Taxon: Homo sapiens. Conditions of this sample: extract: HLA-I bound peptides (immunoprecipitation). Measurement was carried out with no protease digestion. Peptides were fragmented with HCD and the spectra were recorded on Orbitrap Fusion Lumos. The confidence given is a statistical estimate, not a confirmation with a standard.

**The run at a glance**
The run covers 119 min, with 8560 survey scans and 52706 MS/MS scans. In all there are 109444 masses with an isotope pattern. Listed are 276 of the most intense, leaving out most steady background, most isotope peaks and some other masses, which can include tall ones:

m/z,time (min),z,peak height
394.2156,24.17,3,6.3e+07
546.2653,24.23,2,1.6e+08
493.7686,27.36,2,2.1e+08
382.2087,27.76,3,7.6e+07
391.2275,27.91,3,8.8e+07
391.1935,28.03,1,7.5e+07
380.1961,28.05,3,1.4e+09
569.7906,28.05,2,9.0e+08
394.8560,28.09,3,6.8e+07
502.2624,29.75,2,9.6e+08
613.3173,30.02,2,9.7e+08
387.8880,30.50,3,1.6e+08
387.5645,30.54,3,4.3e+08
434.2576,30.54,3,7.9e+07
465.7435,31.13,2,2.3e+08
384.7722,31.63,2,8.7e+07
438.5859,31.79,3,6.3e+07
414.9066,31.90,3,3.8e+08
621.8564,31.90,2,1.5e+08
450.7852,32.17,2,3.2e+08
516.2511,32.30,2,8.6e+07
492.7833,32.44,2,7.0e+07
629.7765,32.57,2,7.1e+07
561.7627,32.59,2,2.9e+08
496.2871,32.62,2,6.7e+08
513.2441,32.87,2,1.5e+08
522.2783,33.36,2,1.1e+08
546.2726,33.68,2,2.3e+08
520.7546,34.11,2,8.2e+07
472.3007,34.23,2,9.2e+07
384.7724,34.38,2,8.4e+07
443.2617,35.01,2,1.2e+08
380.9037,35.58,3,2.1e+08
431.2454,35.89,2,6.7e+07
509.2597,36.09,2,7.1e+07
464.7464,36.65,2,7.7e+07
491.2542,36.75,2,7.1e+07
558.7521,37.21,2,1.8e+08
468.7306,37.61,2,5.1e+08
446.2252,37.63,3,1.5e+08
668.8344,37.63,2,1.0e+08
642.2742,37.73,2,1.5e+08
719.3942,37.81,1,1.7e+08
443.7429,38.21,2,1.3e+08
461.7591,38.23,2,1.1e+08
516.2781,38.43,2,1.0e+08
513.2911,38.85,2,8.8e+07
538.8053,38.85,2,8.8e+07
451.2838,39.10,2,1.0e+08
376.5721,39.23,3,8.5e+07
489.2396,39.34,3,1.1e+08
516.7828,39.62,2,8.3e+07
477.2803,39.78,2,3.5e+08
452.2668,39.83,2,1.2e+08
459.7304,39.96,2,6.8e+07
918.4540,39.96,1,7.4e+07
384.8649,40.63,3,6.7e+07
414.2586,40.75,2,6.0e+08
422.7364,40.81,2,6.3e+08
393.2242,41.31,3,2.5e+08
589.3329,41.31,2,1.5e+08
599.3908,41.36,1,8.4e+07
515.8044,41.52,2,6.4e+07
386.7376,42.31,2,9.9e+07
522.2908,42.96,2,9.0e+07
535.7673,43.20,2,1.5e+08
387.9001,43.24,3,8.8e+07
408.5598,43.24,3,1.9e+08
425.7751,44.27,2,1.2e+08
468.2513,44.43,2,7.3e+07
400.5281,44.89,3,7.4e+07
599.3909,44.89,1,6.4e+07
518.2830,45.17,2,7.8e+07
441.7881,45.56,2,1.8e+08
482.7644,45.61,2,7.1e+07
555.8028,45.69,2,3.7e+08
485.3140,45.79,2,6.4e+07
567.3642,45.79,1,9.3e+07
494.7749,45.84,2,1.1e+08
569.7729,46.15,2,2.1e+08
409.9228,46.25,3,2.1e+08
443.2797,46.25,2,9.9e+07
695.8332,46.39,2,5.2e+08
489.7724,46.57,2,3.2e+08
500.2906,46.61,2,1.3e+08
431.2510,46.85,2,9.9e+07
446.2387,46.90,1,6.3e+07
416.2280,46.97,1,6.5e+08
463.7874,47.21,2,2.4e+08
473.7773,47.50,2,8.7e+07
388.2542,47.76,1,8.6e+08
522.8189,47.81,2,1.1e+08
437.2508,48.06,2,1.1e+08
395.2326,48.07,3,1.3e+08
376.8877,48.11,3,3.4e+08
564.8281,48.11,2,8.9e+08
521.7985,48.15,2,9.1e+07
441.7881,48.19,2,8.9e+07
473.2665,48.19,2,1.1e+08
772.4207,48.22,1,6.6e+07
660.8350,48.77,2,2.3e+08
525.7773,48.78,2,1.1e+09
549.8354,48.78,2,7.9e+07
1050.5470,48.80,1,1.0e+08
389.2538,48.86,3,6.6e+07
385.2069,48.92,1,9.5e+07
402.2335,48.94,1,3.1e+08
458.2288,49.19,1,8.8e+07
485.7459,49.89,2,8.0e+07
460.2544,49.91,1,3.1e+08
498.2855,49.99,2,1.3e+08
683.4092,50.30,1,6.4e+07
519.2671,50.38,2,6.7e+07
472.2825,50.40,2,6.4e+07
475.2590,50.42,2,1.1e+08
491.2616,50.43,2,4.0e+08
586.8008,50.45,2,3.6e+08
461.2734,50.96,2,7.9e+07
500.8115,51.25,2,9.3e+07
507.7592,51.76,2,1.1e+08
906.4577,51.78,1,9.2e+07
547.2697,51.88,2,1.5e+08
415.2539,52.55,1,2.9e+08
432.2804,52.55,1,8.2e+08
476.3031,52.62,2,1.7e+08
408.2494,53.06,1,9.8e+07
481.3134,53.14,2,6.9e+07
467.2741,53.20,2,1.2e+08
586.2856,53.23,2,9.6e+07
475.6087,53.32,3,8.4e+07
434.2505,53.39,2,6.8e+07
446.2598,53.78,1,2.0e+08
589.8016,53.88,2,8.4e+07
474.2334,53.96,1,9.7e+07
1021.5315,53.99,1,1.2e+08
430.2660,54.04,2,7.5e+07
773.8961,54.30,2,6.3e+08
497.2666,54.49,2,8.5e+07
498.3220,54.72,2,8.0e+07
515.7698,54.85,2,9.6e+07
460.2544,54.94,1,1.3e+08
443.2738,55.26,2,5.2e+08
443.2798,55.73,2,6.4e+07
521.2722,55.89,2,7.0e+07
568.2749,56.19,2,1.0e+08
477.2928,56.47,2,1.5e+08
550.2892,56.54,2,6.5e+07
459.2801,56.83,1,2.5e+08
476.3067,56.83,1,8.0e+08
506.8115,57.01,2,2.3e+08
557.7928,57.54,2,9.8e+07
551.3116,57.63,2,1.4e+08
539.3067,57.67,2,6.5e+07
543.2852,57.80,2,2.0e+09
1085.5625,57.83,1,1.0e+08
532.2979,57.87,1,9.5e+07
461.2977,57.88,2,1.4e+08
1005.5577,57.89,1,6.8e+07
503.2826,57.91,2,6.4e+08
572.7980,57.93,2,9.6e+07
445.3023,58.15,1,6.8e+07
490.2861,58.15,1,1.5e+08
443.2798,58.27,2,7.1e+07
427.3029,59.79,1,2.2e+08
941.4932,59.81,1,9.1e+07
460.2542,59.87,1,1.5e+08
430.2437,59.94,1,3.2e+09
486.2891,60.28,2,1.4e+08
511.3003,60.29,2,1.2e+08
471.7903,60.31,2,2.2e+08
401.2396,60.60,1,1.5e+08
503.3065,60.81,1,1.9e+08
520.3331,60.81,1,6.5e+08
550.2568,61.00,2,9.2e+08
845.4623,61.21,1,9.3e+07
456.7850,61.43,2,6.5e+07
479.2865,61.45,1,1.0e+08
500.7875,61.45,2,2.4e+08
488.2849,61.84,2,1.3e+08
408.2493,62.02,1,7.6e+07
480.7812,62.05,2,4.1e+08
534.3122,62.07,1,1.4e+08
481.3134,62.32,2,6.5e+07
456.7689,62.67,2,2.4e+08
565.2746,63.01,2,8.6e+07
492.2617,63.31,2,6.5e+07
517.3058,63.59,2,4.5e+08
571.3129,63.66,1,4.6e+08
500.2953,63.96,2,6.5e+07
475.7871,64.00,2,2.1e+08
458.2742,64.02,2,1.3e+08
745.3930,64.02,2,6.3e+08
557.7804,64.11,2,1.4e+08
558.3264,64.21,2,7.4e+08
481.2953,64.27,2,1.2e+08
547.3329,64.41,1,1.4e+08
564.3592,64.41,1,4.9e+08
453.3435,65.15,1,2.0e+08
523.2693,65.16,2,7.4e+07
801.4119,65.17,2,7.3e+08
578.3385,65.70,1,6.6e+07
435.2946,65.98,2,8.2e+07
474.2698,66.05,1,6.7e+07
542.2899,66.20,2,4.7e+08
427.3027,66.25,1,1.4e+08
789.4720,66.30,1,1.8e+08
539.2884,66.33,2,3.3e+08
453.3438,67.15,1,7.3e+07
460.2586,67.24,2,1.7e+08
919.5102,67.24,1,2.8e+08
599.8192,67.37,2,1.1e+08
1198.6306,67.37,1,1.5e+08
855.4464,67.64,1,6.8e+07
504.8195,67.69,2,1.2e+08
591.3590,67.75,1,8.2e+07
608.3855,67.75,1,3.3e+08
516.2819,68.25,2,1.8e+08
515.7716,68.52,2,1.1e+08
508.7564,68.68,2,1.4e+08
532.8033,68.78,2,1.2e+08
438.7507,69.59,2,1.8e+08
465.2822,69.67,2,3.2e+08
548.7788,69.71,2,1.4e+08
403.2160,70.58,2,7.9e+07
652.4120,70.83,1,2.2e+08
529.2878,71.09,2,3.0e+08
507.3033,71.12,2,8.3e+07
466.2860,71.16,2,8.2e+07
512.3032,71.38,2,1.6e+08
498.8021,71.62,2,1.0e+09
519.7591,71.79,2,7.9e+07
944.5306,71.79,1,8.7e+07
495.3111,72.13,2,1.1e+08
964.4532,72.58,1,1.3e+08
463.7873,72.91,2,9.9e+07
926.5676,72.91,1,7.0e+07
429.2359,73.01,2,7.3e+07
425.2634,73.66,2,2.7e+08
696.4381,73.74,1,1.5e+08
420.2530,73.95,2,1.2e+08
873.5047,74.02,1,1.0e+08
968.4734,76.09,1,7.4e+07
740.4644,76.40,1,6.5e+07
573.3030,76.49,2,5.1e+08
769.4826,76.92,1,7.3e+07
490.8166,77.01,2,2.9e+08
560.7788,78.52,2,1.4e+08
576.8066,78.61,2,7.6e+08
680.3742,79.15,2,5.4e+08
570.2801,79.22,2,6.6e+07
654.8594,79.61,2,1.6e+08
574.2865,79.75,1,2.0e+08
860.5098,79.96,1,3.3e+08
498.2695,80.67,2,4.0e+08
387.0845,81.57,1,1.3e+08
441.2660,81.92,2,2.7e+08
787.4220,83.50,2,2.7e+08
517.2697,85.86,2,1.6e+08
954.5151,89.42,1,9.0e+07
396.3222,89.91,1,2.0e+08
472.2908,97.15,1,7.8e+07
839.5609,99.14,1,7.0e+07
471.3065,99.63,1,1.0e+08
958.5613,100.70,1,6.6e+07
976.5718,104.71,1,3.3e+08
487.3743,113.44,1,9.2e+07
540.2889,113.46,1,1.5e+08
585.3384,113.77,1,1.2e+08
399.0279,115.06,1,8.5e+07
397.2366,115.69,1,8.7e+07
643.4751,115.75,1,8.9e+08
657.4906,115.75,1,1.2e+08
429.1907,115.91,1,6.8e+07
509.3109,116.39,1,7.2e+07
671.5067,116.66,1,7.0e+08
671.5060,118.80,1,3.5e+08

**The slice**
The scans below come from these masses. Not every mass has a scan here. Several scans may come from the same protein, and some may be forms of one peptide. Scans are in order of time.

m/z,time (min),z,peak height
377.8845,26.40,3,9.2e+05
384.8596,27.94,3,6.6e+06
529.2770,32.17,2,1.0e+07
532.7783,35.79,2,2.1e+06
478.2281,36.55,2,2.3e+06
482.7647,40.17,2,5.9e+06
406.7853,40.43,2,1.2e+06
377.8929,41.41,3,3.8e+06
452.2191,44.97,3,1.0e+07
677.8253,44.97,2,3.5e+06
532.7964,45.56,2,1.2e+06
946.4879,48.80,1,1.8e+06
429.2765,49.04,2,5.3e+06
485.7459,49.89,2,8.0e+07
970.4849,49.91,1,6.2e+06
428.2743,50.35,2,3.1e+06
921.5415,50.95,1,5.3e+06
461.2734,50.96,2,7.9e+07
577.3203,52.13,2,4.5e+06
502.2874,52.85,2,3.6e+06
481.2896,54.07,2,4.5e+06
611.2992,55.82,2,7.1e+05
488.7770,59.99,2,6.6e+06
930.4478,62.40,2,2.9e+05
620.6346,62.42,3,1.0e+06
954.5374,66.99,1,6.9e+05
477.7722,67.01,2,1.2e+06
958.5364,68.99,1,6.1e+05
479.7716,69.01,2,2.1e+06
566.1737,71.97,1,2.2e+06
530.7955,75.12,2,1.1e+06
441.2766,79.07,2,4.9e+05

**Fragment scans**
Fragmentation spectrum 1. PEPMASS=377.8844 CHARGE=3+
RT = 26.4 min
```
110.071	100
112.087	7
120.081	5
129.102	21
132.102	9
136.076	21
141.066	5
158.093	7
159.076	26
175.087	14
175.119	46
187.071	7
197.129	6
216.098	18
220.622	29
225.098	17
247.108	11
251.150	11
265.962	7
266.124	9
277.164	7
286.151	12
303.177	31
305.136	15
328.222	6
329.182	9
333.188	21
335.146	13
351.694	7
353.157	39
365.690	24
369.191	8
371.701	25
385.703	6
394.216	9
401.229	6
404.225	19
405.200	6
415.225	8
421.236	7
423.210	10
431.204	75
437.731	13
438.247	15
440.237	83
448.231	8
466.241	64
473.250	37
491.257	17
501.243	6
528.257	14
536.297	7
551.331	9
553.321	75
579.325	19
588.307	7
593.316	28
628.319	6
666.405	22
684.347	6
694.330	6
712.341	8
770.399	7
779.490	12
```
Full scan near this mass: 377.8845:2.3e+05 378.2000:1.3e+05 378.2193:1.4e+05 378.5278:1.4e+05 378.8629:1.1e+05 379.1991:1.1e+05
ID: HSQLILHQR (50%); alternatively HSQLIIHQR (50%)
The I/L forms fit the peaks equally well.
Matched peaks for the leading candidate: imm. H = 110.071, imm. R-NH3 = 112.087, y1-NH3 = 158.093, y1 = 175.119, int SQ = 216.098, y3++ = 220.622, b2 = 225.098, int LH = 251.150, int HQ = 266.124, y4++ = 277.164, y2-NH3 = 286.151, y2 = 303.177, int SQL = 329.182, b3-H2O = 335.146, b3 = 353.157, y3-NH3 = 423.210, a4 = 438.247, y3 = 440.237, b4-H2O = 448.231, b4 = 466.241, y4-NH3 = 536.297, a5 = 551.331, y4 = 553.321, b5 = 579.325, y5 = 666.405, y6 = 779.490

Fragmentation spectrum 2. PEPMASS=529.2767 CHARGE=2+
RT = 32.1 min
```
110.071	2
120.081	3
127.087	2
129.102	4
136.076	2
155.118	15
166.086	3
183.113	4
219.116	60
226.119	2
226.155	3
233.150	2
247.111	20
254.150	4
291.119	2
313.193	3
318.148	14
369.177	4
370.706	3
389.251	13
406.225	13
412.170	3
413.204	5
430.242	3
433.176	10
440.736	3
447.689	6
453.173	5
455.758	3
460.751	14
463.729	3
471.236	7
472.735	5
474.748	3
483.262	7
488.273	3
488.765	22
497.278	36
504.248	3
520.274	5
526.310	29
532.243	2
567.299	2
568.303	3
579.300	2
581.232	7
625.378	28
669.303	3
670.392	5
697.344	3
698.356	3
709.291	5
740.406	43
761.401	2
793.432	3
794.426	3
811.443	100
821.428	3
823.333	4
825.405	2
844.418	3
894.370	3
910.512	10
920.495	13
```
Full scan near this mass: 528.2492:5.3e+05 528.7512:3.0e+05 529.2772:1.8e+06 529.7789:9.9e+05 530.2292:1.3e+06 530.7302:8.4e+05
ID: M[+15.9949]VADVHRTL (99%)
Matched peaks: imm. H = 110.071, b2-CH4SO = 183.113, a2 = 219.116, y2 = 233.150, b2 = 247.111, b3-CH4SO = 254.150, y5++ = 313.193, b3 = 318.148, b4-CH4SO = 369.177, y6++ = 370.706, y3 = 389.251, y7++ = 406.225, b7++ = 413.204, b4 = 433.176, y8++ = 455.758, b8++ = 463.729, parent-CH4SO++ = 497.278, a5 = 504.248, parent-H2O++ = 520.274, y4 = 526.310, b5 = 532.243, y5 = 625.378, b6 = 669.303, y6 = 740.406, b7-CH4SO = 761.401, y7-H2O = 793.432, y7 = 811.443, b7 = 825.405, y8 = 910.512

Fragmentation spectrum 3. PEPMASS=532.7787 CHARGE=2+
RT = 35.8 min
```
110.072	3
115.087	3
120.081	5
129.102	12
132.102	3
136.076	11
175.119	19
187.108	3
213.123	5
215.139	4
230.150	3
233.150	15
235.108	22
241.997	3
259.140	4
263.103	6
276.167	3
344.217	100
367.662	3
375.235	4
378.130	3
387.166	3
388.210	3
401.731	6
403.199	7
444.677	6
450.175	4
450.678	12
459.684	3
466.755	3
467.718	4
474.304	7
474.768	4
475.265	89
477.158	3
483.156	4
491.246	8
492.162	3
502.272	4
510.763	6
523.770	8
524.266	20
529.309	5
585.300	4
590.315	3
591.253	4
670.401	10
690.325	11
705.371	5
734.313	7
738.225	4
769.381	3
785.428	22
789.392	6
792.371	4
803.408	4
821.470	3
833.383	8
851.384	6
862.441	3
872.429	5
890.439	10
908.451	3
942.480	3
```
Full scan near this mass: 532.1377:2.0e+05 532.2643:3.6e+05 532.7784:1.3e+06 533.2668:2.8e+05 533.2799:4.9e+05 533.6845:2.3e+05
ID: DFDGRVVTR (99%)
Matched peaks: imm. F = 120.081, y1 = 175.119, a2 = 235.108, y2-NH3 = 259.140, b2 = 263.103, y2 = 276.167, y6++ = 344.217, y3 = 375.235, b3 = 378.130, y7++ = 401.731, y8-NH3++ = 466.755, y4 = 474.304, y8++ = 475.265, parent-H2O++ = 523.770, parent-NH3++ = 524.266, b5 = 591.253, y6-NH3 = 670.401, b6 = 690.325, y7-NH3 = 785.428, b7 = 789.392, a8 = 862.441, b8-H2O = 872.429, b8 = 890.439

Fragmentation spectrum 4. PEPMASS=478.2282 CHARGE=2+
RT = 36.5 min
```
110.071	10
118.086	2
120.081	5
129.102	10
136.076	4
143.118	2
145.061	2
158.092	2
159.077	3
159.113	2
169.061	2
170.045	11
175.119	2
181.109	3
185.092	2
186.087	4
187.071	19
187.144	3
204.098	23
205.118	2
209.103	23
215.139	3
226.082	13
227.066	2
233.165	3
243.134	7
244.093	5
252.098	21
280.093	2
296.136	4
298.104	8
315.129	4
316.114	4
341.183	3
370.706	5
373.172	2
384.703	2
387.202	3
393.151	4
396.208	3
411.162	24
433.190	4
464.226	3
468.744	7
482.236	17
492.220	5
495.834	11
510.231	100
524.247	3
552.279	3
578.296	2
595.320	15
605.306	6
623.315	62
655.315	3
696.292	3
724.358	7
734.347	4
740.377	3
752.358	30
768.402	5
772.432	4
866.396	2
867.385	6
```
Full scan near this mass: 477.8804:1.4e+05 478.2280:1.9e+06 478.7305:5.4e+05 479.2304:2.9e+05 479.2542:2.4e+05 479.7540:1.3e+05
ID: HASDVLENA (99%)
Matched peaks: imm. H = 110.071, int AS = 159.077, a2 = 181.109, y2-H2O = 186.087, y2-NH3 = 187.071, y2 = 204.098, b2 = 209.103, int LE-CO = 215.139, int EN-H2O = 226.082, int LE = 243.134, int EN = 244.093, b3 = 296.136, y3-H2O = 315.129, y3-NH3 = 316.114, int ASDV = 373.172, b4-H2O = 393.151, b4 = 411.162, a5 = 482.236, b5-H2O = 492.220, b5 = 510.231, a6 = 595.320, b6-H2O = 605.306, b6 = 623.315, a7 = 724.358, b7-H2O = 734.347, b7 = 752.358, b8 = 866.396

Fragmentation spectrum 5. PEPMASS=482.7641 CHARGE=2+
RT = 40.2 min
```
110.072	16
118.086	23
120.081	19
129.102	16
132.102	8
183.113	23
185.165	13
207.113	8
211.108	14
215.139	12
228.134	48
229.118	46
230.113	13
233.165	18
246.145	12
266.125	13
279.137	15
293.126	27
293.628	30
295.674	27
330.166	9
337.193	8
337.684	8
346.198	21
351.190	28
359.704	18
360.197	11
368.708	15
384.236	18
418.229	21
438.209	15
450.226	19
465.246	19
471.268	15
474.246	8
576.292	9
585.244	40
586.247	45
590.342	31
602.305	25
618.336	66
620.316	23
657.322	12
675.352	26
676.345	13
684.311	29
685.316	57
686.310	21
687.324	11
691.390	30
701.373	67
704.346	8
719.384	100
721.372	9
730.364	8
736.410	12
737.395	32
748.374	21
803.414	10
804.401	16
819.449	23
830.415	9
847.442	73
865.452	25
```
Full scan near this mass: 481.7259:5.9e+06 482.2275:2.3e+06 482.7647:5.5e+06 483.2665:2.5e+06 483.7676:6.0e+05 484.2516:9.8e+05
ID: VQRSFTQV (99%)
Matched peaks: y1 = 118.086, imm. F = 120.081, b2-NH3 = 211.108, b2 = 228.134, y2-NH3 = 229.118, int TQ = 230.113, y2 = 246.145, y3-NH3 = 330.166, b6-H2O++ = 351.190, b6++ = 360.197, b3 = 384.236, b4 = 471.268, a5 = 590.342, b5 = 618.336, a6 = 691.390, b6-H2O = 701.373, b6 = 719.384, y6 = 737.395, a7 = 819.449, b7-NH3 = 830.415, b7 = 847.442, y7 = 865.452

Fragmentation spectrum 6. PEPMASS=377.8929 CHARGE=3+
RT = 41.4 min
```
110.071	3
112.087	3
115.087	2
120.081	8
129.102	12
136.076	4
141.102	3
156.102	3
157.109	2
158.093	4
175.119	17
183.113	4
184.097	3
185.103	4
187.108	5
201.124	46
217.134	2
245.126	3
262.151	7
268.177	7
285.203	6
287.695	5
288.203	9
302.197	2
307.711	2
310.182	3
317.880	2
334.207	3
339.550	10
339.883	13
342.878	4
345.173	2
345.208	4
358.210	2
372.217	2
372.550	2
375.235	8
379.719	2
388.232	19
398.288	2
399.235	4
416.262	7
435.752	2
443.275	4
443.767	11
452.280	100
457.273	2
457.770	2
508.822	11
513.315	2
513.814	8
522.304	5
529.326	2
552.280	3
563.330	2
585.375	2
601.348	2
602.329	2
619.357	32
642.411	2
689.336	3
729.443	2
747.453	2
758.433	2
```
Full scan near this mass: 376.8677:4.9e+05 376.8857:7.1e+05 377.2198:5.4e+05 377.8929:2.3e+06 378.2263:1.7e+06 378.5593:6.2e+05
ID: DLKRPFLSR (99%)
Matched peaks: imm. R-NH3 = 112.087, imm. F = 120.081, y1-H2O = 157.109, y1-NH3 = 158.093, y1 = 175.119, a2 = 201.124, y2-NH3 = 245.126, y2 = 262.151, int KR = 285.203, y5++ = 310.182, y8+++ = 339.550, y3-NH3 = 358.210, parent-NH3+++ = 372.217, parent-NH3+++ isotope = 372.550, y3 = 375.235, y6-NH3++ = 379.719, y6++ = 388.232, int LKR = 398.288, y7-H2O++ = 443.275, y7-NH3++ = 443.767, y7++ = 452.280, y8++ = 508.822, b4 = 513.315, y4 = 522.304, int KRPF = 529.326, y5-H2O = 601.348, y5-NH3 = 602.329, y5 = 619.357, y6-NH3 = 758.433

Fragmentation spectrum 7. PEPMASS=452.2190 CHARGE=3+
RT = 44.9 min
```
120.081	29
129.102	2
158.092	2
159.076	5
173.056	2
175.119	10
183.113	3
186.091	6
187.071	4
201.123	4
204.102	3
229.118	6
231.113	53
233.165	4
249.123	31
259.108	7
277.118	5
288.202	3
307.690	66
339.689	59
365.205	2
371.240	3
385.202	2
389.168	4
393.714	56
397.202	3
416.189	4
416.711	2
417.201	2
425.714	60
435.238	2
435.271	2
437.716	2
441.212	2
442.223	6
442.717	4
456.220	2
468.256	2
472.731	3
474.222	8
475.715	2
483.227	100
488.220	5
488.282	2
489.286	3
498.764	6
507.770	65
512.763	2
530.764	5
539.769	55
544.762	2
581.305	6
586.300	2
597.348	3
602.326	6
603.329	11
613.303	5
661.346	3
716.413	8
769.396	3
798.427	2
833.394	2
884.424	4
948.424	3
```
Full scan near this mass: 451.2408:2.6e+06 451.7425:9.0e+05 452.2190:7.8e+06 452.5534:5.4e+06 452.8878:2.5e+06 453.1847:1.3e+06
ID: EFLDGDSRM[+15.9949]LR (99%)
Matched peaks: imm. F = 120.081, y1-NH3 = 158.092, int DG = 173.056, y1 = 175.119, int LD-CO = 201.123, int LD = 229.118, a2 = 249.123, b2-H2O = 259.108, b2 = 277.118, y2 = 288.202, y5-CH4SO++ = 307.690, y5++ = 339.689, y6-CH4SO++ = 365.205, y3-CH4SO = 371.240, y7-CH4SO++ = 393.714, y6++ = 397.202, int GDSR = 416.189, y7-H2O++ = 416.711, y7-NH3++ = 417.201, y7++ = 425.714, y3 = 435.238, y8-H2O++ = 474.222, y8++ = 483.227, y9-CH4SO++ = 507.770, y9-H2O++ = 530.764, y9++ = 539.769, y10-CH4SO++ = 581.305, y10++ = 613.303, y5-NH3 = 661.346, y7-NH3 = 833.394, y8-NH3 = 948.424

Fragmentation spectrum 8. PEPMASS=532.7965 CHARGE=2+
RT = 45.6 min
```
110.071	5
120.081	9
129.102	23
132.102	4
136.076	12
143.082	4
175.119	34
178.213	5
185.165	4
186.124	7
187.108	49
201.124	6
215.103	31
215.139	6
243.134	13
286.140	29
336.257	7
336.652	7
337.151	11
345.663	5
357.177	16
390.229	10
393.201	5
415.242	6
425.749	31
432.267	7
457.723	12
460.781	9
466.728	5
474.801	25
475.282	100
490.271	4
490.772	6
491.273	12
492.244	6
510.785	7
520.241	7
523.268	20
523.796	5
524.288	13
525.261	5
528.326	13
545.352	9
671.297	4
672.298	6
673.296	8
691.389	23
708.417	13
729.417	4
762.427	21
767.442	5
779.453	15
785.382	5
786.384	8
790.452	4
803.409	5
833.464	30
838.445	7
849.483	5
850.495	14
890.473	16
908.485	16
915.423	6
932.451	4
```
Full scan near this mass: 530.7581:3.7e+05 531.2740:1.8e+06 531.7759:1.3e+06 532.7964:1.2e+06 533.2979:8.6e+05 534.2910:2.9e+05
ID: DVAAYITRR (99%)
Matched peaks: imm. Y = 136.076, int AA = 143.082, y1 = 175.119, a2 = 187.108, b2 = 215.103, int IT = 215.139, b3 = 286.140, b4 = 357.177, y6++ = 390.229, y3-NH3 = 415.242, y7++ = 425.749, y3 = 432.267, y8++ = 475.282, a5 = 492.244, b5 = 520.241, parent-H2O++ = 523.796, parent-NH3++ = 524.288, y4-NH3 = 528.326, y4 = 545.352, y5-NH3 = 691.389, y5 = 708.417, y6-NH3 = 762.427, y6 = 779.453, y7-NH3 = 833.464, y7 = 850.495, b8 = 890.473

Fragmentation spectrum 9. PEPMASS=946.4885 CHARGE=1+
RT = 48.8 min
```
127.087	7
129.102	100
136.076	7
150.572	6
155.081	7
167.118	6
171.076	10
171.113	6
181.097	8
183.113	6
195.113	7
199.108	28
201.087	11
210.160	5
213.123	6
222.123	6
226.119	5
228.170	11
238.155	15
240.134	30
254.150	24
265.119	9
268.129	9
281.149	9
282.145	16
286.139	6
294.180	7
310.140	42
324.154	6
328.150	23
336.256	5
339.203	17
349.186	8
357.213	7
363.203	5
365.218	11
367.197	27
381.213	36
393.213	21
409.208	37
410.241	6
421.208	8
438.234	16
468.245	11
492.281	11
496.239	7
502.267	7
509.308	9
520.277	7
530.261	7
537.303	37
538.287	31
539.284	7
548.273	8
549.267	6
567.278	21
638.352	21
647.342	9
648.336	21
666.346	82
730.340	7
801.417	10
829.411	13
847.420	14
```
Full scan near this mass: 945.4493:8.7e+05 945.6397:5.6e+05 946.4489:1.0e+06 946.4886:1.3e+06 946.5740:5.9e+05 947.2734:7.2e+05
ID: [-17.0265]-QPLSKEYV (85%)
Matched peaks: imm. Y = 136.076, a2 = 181.097, y2 = 281.149, a3 = 294.180, a4 = 381.213, b4 = 409.208, int KEY = 421.208, a5 = 509.308, b5-NH3 = 520.277, b5 = 537.303, y4 = 538.287, a6 = 638.352, b6-H2O = 648.336, b6 = 666.346, a7 = 801.417, b7 = 829.411

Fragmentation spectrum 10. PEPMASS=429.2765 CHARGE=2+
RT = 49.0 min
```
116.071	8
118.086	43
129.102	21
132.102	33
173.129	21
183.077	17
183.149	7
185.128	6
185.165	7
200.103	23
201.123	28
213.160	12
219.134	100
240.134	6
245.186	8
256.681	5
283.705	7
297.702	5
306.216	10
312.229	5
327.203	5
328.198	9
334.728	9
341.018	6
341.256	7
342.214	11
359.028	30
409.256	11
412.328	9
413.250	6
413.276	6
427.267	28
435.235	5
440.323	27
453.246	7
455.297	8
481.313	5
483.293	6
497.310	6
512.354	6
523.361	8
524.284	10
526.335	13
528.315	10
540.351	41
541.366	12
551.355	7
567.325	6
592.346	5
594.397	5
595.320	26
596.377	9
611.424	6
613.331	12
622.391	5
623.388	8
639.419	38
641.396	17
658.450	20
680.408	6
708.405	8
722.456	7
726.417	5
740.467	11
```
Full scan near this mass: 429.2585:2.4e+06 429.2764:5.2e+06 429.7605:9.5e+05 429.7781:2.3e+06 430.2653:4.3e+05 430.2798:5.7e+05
ID: AQKVLVTV (99%)
Matched peaks: y1 = 118.086, b2-NH3 = 183.077, int VL-CO = 185.165, b2 = 200.103, y2-H2O = 201.123, int VL = 213.160, y2 = 219.134, int VLV = 312.229, b3 = 328.198, int KVL = 341.256, b4-H2O = 409.256, y4-H2O = 413.276, b4 = 427.267, int KVLV = 440.323, a5 = 512.354, b5 = 540.351, a6 = 611.424, b6-NH3 = 622.391, b6 = 639.419, y6 = 658.450, b7-H2O = 722.456, b7 = 740.467

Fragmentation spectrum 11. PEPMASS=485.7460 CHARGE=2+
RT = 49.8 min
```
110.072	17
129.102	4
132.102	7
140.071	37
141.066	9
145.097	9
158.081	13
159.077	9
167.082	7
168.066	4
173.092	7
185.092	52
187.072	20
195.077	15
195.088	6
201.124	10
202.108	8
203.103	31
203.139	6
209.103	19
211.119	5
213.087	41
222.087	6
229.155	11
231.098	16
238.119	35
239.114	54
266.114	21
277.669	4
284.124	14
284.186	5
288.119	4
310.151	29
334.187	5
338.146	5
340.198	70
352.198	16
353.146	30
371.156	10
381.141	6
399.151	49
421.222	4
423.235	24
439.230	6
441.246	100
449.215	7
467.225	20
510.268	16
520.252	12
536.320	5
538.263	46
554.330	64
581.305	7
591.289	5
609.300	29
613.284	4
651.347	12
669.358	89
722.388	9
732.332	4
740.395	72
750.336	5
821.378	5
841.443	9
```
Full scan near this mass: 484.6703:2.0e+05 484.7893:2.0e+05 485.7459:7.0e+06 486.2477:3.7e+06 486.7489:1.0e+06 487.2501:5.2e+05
ID: ETADITHAL (99%)
Matched peaks: imm. H = 110.072, y1 = 132.102, int TA-CO = 145.097, int AD-CO = 159.077, int TA = 173.092, int AD = 187.072, a2 = 203.103, y2 = 203.139, int HA = 209.103, int TH-CO = 211.119, b2-H2O = 213.087, b2 = 231.098, int TH = 239.114, y5++ = 277.669, b3-H2O = 284.124, int TAD = 288.119, int THA = 310.151, int ITH-H2O = 334.187, y3 = 340.198, int ITH = 352.198, b4-H2O = 399.151, y8++ = 421.222, y4-H2O = 423.235, y4 = 441.246, int DITH = 467.225, y5-H2O = 536.320, y5 = 554.330, b6-H2O = 613.284, y6-H2O = 651.347, y6 = 669.358, y7-H2O = 722.388, y7 = 740.395, b7-H2O = 750.336, b8-H2O = 821.378, y8 = 841.443

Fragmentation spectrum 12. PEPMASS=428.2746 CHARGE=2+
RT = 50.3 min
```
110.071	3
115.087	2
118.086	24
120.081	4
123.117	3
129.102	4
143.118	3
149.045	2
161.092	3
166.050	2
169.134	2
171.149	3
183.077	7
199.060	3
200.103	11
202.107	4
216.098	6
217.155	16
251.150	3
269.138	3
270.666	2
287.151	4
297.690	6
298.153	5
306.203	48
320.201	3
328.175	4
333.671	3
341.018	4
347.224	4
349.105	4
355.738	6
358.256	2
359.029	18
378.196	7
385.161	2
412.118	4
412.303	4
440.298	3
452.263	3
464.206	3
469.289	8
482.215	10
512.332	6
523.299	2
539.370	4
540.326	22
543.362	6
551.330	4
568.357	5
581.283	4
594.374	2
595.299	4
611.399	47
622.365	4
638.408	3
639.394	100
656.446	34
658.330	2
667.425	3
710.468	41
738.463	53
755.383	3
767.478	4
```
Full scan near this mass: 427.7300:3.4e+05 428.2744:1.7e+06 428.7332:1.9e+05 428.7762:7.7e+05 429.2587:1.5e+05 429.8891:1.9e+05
ID: AQLRAVVV (99%)
Matched peaks: y1 = 118.086, b2-NH3 = 183.077, b2 = 200.103, y2 = 217.155, b5++ = 270.666, b6++ = 320.201, int LRAV = 440.298, b4-NH3 = 452.263, b4 = 469.289, a5 = 512.332, b5-NH3 = 523.299, b5 = 540.326, y5 = 543.362, a6 = 611.399, b6-NH3 = 622.365, b6 = 639.394, y6 = 656.446, a7 = 710.468, b7 = 738.463, y7-NH3 = 767.478

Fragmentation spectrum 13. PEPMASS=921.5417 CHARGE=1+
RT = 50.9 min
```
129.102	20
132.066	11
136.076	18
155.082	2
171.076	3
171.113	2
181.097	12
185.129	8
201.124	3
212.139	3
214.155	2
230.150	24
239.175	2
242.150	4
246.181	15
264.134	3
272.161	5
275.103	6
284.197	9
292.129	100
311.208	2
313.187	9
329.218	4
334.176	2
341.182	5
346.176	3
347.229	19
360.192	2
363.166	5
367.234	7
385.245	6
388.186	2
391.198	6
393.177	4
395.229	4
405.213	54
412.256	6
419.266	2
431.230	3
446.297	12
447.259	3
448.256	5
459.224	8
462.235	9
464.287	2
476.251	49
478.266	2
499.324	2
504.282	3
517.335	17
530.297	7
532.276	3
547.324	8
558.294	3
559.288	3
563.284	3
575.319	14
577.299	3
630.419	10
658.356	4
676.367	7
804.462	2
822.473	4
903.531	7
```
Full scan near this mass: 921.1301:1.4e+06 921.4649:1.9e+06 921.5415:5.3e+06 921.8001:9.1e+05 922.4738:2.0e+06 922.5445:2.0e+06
ID: YQIAVTKV (85%); alternatively YQLAVTKV (15%)
The I/L forms fit the peaks equally well.
Matched peaks for the leading candidate: imm. Y = 136.076, int AV = 171.113, int IA = 185.129, int VT = 201.124, int TK-H2O = 212.139, int QI-CO = 214.155, int TK = 230.150, int QI = 242.150, y2 = 246.181, a2 = 264.134, int AVT = 272.161, int IAV = 284.197, b2 = 292.129, int QIA = 313.187, y3-H2O = 329.218, y3 = 347.229, int IAVT = 385.245, b3 = 405.213, int QIAV = 412.256, y4 = 446.297, a4 = 448.256, b4-NH3 = 459.224, b4 = 476.251, y5-H2O = 499.324, y5 = 517.335, a5 = 547.324, b5-NH3 = 558.294, b5 = 575.319, y6 = 630.419, b6-H2O = 658.356, b6 = 676.367, b7 = 804.462, parent-H2O = 903.531

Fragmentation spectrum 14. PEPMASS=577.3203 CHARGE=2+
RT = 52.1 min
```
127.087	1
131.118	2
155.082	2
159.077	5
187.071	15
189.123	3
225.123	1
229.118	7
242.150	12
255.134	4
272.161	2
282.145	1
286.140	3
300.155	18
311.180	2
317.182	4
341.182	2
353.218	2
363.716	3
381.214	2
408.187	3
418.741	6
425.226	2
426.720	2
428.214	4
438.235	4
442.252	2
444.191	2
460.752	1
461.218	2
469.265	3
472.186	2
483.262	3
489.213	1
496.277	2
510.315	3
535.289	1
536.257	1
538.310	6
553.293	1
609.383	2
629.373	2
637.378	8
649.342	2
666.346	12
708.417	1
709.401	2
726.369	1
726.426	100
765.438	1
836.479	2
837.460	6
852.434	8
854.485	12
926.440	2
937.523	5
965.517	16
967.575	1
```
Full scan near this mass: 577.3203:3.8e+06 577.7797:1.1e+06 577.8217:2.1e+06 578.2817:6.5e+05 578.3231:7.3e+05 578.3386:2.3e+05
ID: DALQPGRNLVA (99%)
Matched peaks: int PG-CO = 127.087, int PG = 155.082, a2 = 159.077, b2 = 187.071, y2 = 189.123, int LQ = 242.150, a3 = 272.161, b3-H2O = 282.145, b3 = 300.155, int PGR = 311.180, y7++ = 363.716, int PGRN = 425.226, b8++ = 426.720, b4 = 428.214, b9++ = 483.262, int PGRNL = 538.310, y6 = 629.373, int PGRNLV = 637.378, y7-NH3 = 709.401, y7 = 726.426, y8-NH3 = 837.460, b8 = 852.434, y8 = 854.485, a9 = 937.523, b9 = 965.517, y9 = 967.575

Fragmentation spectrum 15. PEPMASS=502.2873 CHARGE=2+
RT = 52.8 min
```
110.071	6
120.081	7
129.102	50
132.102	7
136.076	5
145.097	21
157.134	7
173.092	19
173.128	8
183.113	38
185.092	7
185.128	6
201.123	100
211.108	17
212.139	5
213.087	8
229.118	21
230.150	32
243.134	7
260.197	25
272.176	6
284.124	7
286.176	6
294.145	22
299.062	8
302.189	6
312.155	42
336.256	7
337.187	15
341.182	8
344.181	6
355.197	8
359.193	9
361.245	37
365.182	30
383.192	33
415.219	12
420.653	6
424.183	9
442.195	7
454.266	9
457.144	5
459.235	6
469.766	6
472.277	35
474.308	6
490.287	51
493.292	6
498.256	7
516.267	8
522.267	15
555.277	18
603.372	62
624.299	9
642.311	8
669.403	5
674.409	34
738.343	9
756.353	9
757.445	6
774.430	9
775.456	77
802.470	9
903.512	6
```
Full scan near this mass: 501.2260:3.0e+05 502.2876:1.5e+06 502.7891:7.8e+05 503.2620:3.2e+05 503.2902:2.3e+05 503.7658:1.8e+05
ID: EVTAIETKL (99%)
Matched peaks: y1 = 132.102, int TA-CO = 145.097, int AI-CO = 157.134, int TA = 173.092, int AI = 185.128, a2 = 201.123, b2-H2O = 211.108, int TK-H2O = 212.139, b2 = 229.118, int TK = 230.150, int IE = 243.134, y2 = 260.197, int TAI = 286.176, y5++ = 302.189, b3-H2O = 312.155, int ETK-H2O = 341.182, int IET = 344.181, int ETK = 359.193, y3 = 361.245, b4-H2O = 383.192, int TAIE = 415.219, y4-H2O = 472.277, y4 = 490.287, y5 = 603.372, y6 = 674.409, y7-H2O = 757.445, y7 = 775.456

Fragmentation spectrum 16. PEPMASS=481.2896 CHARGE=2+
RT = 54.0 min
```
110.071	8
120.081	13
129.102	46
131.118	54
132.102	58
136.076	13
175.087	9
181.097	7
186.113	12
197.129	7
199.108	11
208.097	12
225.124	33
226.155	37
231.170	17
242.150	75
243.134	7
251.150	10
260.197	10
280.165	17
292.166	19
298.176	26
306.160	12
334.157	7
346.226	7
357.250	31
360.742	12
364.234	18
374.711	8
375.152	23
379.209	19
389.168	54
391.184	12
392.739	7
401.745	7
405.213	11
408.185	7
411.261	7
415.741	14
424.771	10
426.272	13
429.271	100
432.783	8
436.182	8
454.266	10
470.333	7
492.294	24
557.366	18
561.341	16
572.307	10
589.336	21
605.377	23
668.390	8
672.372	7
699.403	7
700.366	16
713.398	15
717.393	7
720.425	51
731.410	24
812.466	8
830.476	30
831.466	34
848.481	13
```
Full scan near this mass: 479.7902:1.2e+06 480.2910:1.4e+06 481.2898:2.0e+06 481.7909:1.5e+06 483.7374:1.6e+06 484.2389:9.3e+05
ID: LQYKPTVI (99%)
Matched peaks: y1 = 132.102, imm. Y = 136.076, int PT-H2O = 181.097, int PT = 199.108, b2-NH3 = 225.124, int KP = 226.155, y2 = 231.170, b2 = 242.150, int PTV-H2O = 280.165, int YK = 292.166, int PTV = 298.176, b3 = 405.213, y4-H2O = 411.261, b7++ = 415.741, int KPTV = 426.272, y4 = 429.271, y5 = 557.366, b6-H2O = 713.398, y6 = 720.425, b6 = 731.410, b7-H2O = 812.466, b7 = 830.476, y7-NH3 = 831.466, y7 = 848.481

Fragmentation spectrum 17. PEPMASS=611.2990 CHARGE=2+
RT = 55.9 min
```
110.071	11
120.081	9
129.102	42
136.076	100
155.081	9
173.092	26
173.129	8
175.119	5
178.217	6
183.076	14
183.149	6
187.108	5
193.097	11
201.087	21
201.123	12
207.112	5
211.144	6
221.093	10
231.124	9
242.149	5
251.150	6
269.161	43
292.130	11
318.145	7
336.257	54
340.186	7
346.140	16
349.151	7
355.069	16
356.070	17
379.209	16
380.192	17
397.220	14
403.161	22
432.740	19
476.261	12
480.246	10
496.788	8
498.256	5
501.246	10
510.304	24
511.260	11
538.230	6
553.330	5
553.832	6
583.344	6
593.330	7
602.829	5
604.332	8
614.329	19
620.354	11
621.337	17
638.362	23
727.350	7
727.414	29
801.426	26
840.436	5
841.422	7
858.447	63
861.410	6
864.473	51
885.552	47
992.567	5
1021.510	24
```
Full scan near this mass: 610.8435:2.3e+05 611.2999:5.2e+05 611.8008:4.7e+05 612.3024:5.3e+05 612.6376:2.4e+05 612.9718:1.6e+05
ID: EAYGYQIQHI (99%)
Matched peaks: imm. H = 110.071, imm. Y = 136.076, a2 = 173.092, b2-H2O = 183.076, int YG-CO = 193.097, b2 = 201.087, int YG = 221.093, int QI = 242.149, y2-H2O = 251.150, y2 = 269.161, int YQ = 292.130, b3-H2O = 346.140, int GYQ = 349.151, y3-H2O = 379.209, y3-NH3 = 380.192, y3 = 397.220, b4-H2O = 403.161, y4 = 510.304, y8++ = 511.260, y5-NH3 = 621.337, y5 = 638.362, y6 = 801.426, y7-NH3 = 841.422, y7 = 858.447, y8 = 1021.510

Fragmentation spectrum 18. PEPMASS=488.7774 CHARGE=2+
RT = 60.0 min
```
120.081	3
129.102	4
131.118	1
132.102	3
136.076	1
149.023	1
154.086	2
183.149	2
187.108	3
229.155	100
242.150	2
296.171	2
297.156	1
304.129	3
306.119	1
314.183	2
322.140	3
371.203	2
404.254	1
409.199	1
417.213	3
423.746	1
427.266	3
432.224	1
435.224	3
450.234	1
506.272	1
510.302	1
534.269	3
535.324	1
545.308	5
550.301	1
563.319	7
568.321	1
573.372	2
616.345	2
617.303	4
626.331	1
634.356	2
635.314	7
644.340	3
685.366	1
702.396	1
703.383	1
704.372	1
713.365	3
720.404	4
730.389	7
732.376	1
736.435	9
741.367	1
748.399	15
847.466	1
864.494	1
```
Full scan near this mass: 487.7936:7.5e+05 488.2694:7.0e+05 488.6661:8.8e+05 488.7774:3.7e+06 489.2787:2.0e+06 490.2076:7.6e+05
ID: NAKGYTIPL (99%)
Matched peaks: y1 = 132.102, imm. Y = 136.076, y2 = 229.155, b3-H2O = 296.171, b3-NH3 = 297.156, int GYT-H2O = 304.129, b3 = 314.183, int GYT = 322.140, b4 = 371.203, int GYTI = 435.224, int KGYT = 450.234, a5 = 506.272, b5 = 534.269, b6-H2O = 617.303, b6 = 635.314, a7 = 720.404, b7-H2O = 730.389, b7 = 748.399

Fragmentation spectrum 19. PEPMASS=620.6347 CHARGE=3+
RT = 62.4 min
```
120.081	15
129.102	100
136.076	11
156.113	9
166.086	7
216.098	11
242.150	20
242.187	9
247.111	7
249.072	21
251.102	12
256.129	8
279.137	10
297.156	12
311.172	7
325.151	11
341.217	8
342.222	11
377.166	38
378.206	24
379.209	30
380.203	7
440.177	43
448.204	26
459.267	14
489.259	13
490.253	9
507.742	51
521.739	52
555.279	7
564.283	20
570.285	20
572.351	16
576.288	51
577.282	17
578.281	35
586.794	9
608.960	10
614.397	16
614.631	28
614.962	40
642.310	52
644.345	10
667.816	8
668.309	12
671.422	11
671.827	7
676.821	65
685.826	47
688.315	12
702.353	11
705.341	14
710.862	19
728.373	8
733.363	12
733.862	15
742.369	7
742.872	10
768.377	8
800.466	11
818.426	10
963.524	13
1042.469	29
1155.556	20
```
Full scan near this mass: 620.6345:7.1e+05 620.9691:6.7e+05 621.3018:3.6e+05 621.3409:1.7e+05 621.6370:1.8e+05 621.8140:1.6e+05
ID: KKDFEYCQLQSKVED (90%)
Matched peaks: imm. F = 120.081, b2++ = 129.102, imm. Y = 136.076, int QS = 216.098, int QL = 242.150, y4 = 490.253, b8++ = 521.739, y5 = 577.282, b9++ = 578.281, parent-H2O+++ = 614.631, parent-NH3+++ = 614.962, b10++ = 642.310, b11-H2O++ = 676.821, b11++ = 685.826, y6-NH3 = 688.315, y6 = 705.341, y7 = 818.426, b8 = 1042.469, b9 = 1155.556
Looks chimeric with: DYYEVLGVQR, 2+, precursor 621.31. Ions: y4 = 459.267, y5 = 572.351, y6 = 671.422, y7 = 800.466, y8 = 963.524

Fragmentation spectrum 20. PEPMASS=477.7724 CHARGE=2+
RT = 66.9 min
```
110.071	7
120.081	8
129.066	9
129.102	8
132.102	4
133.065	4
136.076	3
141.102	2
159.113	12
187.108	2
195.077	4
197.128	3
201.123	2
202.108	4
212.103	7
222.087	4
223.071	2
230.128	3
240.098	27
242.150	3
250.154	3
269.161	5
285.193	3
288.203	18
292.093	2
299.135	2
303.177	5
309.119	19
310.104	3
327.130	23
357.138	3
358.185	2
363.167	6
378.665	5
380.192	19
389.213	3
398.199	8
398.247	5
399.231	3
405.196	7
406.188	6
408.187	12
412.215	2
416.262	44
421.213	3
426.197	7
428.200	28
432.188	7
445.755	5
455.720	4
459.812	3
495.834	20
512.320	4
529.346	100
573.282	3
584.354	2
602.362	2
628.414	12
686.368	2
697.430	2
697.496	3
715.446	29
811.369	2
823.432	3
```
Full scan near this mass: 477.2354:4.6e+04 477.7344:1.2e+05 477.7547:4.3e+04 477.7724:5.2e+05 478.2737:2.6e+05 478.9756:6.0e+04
ID: [-17.0265]-QQSVLQRI (99%)
Matched peaks: y1 = 132.102, int SV-CO = 159.113, int SV = 187.108, a2 = 212.103, b2-H2O = 222.087, b2-NH3 = 223.071, b2 = 240.098, int LQ = 242.150, y2 = 288.203, a3 = 299.135, b3-H2O = 309.119, b3-NH3 = 310.104, b3 = 327.130, y3-NH3 = 399.231, b4-H2O = 408.187, y3 = 416.262, b4 = 426.197, y4-NH3 = 512.320, y4 = 529.346, y5 = 628.414, y6-H2O = 697.430, y6 = 715.446

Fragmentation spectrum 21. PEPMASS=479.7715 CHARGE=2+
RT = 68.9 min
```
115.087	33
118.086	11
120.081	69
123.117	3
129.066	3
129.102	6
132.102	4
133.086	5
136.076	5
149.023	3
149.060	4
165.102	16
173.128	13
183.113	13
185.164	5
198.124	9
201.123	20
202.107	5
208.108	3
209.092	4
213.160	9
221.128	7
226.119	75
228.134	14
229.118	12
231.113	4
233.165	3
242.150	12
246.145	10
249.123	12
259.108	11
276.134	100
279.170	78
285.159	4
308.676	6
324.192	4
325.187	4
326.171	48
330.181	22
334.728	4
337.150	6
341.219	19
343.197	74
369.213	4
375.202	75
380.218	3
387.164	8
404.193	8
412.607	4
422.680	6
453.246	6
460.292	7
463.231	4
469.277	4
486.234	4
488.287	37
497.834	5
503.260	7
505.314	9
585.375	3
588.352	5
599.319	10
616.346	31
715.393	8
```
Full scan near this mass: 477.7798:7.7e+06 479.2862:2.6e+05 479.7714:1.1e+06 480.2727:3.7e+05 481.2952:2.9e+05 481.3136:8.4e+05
ID: FQVLQPQV (99%)
Matched peaks: y1 = 118.086, imm. F = 120.081, int VL-CO = 185.164, int QP-CO = 198.124, int VL = 213.160, int QP = 226.119, y2-H2O = 228.134, y2-NH3 = 229.118, int LQ = 242.150, y2 = 246.145, b2-NH3 = 259.108, b2 = 276.134, y3-H2O = 325.187, y3-NH3 = 326.171, int QVL = 341.219, y3 = 343.197, b3 = 375.202, y4-H2O = 453.246, a4 = 460.292, int QVLQ = 469.277, b4 = 488.287, a5 = 588.352, b5-NH3 = 599.319, b5 = 616.346

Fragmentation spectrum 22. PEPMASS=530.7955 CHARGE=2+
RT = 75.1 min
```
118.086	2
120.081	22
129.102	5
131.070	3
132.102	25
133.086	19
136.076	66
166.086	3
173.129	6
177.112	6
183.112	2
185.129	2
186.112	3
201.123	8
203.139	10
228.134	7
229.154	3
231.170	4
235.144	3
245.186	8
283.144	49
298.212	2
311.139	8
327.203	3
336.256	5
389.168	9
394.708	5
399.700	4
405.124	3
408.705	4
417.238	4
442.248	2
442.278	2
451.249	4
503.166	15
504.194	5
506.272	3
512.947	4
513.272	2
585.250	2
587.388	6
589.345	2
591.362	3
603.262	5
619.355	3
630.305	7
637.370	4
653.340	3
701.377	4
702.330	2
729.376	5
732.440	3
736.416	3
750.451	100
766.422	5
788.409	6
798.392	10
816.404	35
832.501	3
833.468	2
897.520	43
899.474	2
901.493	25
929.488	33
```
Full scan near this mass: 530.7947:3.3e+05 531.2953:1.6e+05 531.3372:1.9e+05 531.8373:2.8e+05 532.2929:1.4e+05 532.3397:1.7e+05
ID: YFYRVSLI (99%)
Matched peaks: imm. F = 120.081, y1 = 132.102, imm. Y = 136.076, int SL-CO = 173.129, int SL-H2O = 183.112, int SL = 201.123, y2 = 245.186, a2 = 283.144, b2 = 311.139, b6-H2O++ = 399.700, b6++ = 408.705, int YRVS = 506.272, y5 = 587.388, b4 = 630.305, a5 = 701.377, b5 = 729.376, y6-H2O = 732.440, y6 = 750.451, a6 = 788.409, b6-H2O = 798.392, b6 = 816.404, y7 = 897.520, a7 = 901.493, b7 = 929.488

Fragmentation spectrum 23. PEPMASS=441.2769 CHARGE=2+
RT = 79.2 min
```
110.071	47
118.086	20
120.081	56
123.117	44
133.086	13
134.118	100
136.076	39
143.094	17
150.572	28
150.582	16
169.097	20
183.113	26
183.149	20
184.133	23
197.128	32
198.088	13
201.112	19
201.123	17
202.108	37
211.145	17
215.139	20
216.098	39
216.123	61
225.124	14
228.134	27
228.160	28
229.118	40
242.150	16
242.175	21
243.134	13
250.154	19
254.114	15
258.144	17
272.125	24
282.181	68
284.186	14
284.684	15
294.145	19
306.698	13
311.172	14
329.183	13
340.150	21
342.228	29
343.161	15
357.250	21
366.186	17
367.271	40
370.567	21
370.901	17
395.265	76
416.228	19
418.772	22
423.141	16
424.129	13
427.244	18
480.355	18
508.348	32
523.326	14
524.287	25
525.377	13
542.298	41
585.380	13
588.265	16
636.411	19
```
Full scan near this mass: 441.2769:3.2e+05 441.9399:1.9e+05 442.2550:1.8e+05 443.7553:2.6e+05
ID: LPAILQQV (95%)
Matched peaks: y1 = 118.086, a2 = 183.149, b2 = 211.145, y2-H2O = 228.134, y2-NH3 = 229.118, b3 = 282.181, a4 = 367.271, b4 = 395.265, a5 = 480.355, b5 = 508.348, b6 = 636.411

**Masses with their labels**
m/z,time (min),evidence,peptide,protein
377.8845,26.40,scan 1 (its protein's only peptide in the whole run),HSQLILHQR (I or L uncertain),ZNF565 (or a close relative) (rests on one peptide)
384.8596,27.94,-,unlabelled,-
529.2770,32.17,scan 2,M[+15.9949]VADVHRTL,FBP1 (or a close relative)
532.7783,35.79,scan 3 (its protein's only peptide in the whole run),DFDGRVVTR,SLC30A9 (rests on one peptide)
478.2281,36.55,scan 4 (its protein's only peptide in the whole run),HASDVLENA,GOLPH3 (rests on one peptide)
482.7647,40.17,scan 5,VQRSFTQV,SREBF2
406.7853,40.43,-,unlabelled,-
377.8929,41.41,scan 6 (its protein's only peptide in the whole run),DLKRPFLSR,UQCRFS1P1 (or a close relative) (rests on one peptide)
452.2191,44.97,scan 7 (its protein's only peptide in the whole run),EFLDGDSRM[+15.9949]LR,CPNE2 (rests on one peptide)
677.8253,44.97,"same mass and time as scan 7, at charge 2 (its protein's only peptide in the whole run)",EFLDGDSRM[+15.9949]LR,CPNE2 (rests on one peptide)
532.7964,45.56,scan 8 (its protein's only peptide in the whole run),DVAAYITRR,GPT2 (rests on one peptide)
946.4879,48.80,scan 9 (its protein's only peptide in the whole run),[-17.0265]-QPLSKEYV,EREG (rests on one peptide)
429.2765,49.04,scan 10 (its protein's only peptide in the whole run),AQKVLVTV,KDM1B (rests on one peptide)
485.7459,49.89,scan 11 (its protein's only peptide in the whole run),ETADITHAL,RAB3GAP1 (rests on one peptide)
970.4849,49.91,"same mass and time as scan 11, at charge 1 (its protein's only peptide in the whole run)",ETADITHAL,RAB3GAP1 (rests on one peptide)
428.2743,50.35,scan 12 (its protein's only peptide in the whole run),AQLRAVVV,WDR55 (rests on one peptide)
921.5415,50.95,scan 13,YQIAVTKV,SMC1A (or a close relative)
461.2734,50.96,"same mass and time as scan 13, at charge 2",YQIAVTKV,SMC1A (or a close relative)
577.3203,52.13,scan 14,DALQPGRNLVA,FBP1
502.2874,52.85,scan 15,EVTAIETKL,SMC1A
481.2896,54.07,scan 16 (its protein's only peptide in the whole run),LQYKPTVI,CCNT2 (rests on one peptide)
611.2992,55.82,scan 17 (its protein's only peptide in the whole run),EAYGYQIQHI,NR1I3 (rests on one peptide)
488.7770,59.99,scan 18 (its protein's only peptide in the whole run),NAKGYTIPL,SNW1 (rests on one peptide)
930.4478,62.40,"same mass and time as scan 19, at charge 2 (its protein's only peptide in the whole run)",KKDFEYCQLQSKVED,MYH3 (rests on one peptide)
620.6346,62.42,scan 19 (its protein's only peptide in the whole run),KKDFEYCQLQSKVED,MYH3 (rests on one peptide)
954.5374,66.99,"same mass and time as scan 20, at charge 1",[-17.0265]-QQSVLQRI,SMC1A
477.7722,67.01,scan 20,[-17.0265]-QQSVLQRI,SMC1A
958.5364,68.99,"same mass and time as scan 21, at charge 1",FQVLQPQV,SREBF2
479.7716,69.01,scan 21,FQVLQPQV,SREBF2
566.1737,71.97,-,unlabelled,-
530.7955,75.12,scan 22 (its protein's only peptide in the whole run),YFYRVSLI,SYAP1 (rests on one peptide)
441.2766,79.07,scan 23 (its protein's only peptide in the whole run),LPAILQQV,TMEM259 (rests on one peptide)

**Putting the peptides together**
- Scans 2 and 14: 2 peptides of Fructose-1,6-bisphosphatase 1 (FBP1, P09467). These scans cover residues 152-162 and 249-257 of its 338 residues. 1 of the peptides could also come from a close relative.
- Scans 5 and 21: 2 peptides of Sterol regulatory element-binding protein 2 (SREBF2, Q12772). These scans cover residues 88-95 and 178-185 of its 1141 residues.
- Scans 13, 15 and 20: 3 peptides of Structural maintenance of chromosomes protein 1A (SMC1A, Q14683). These scans cover residues 530-537, 911-919 and 1013-1020 of its 1233 residues. 1 of the peptides could also come from a close relative.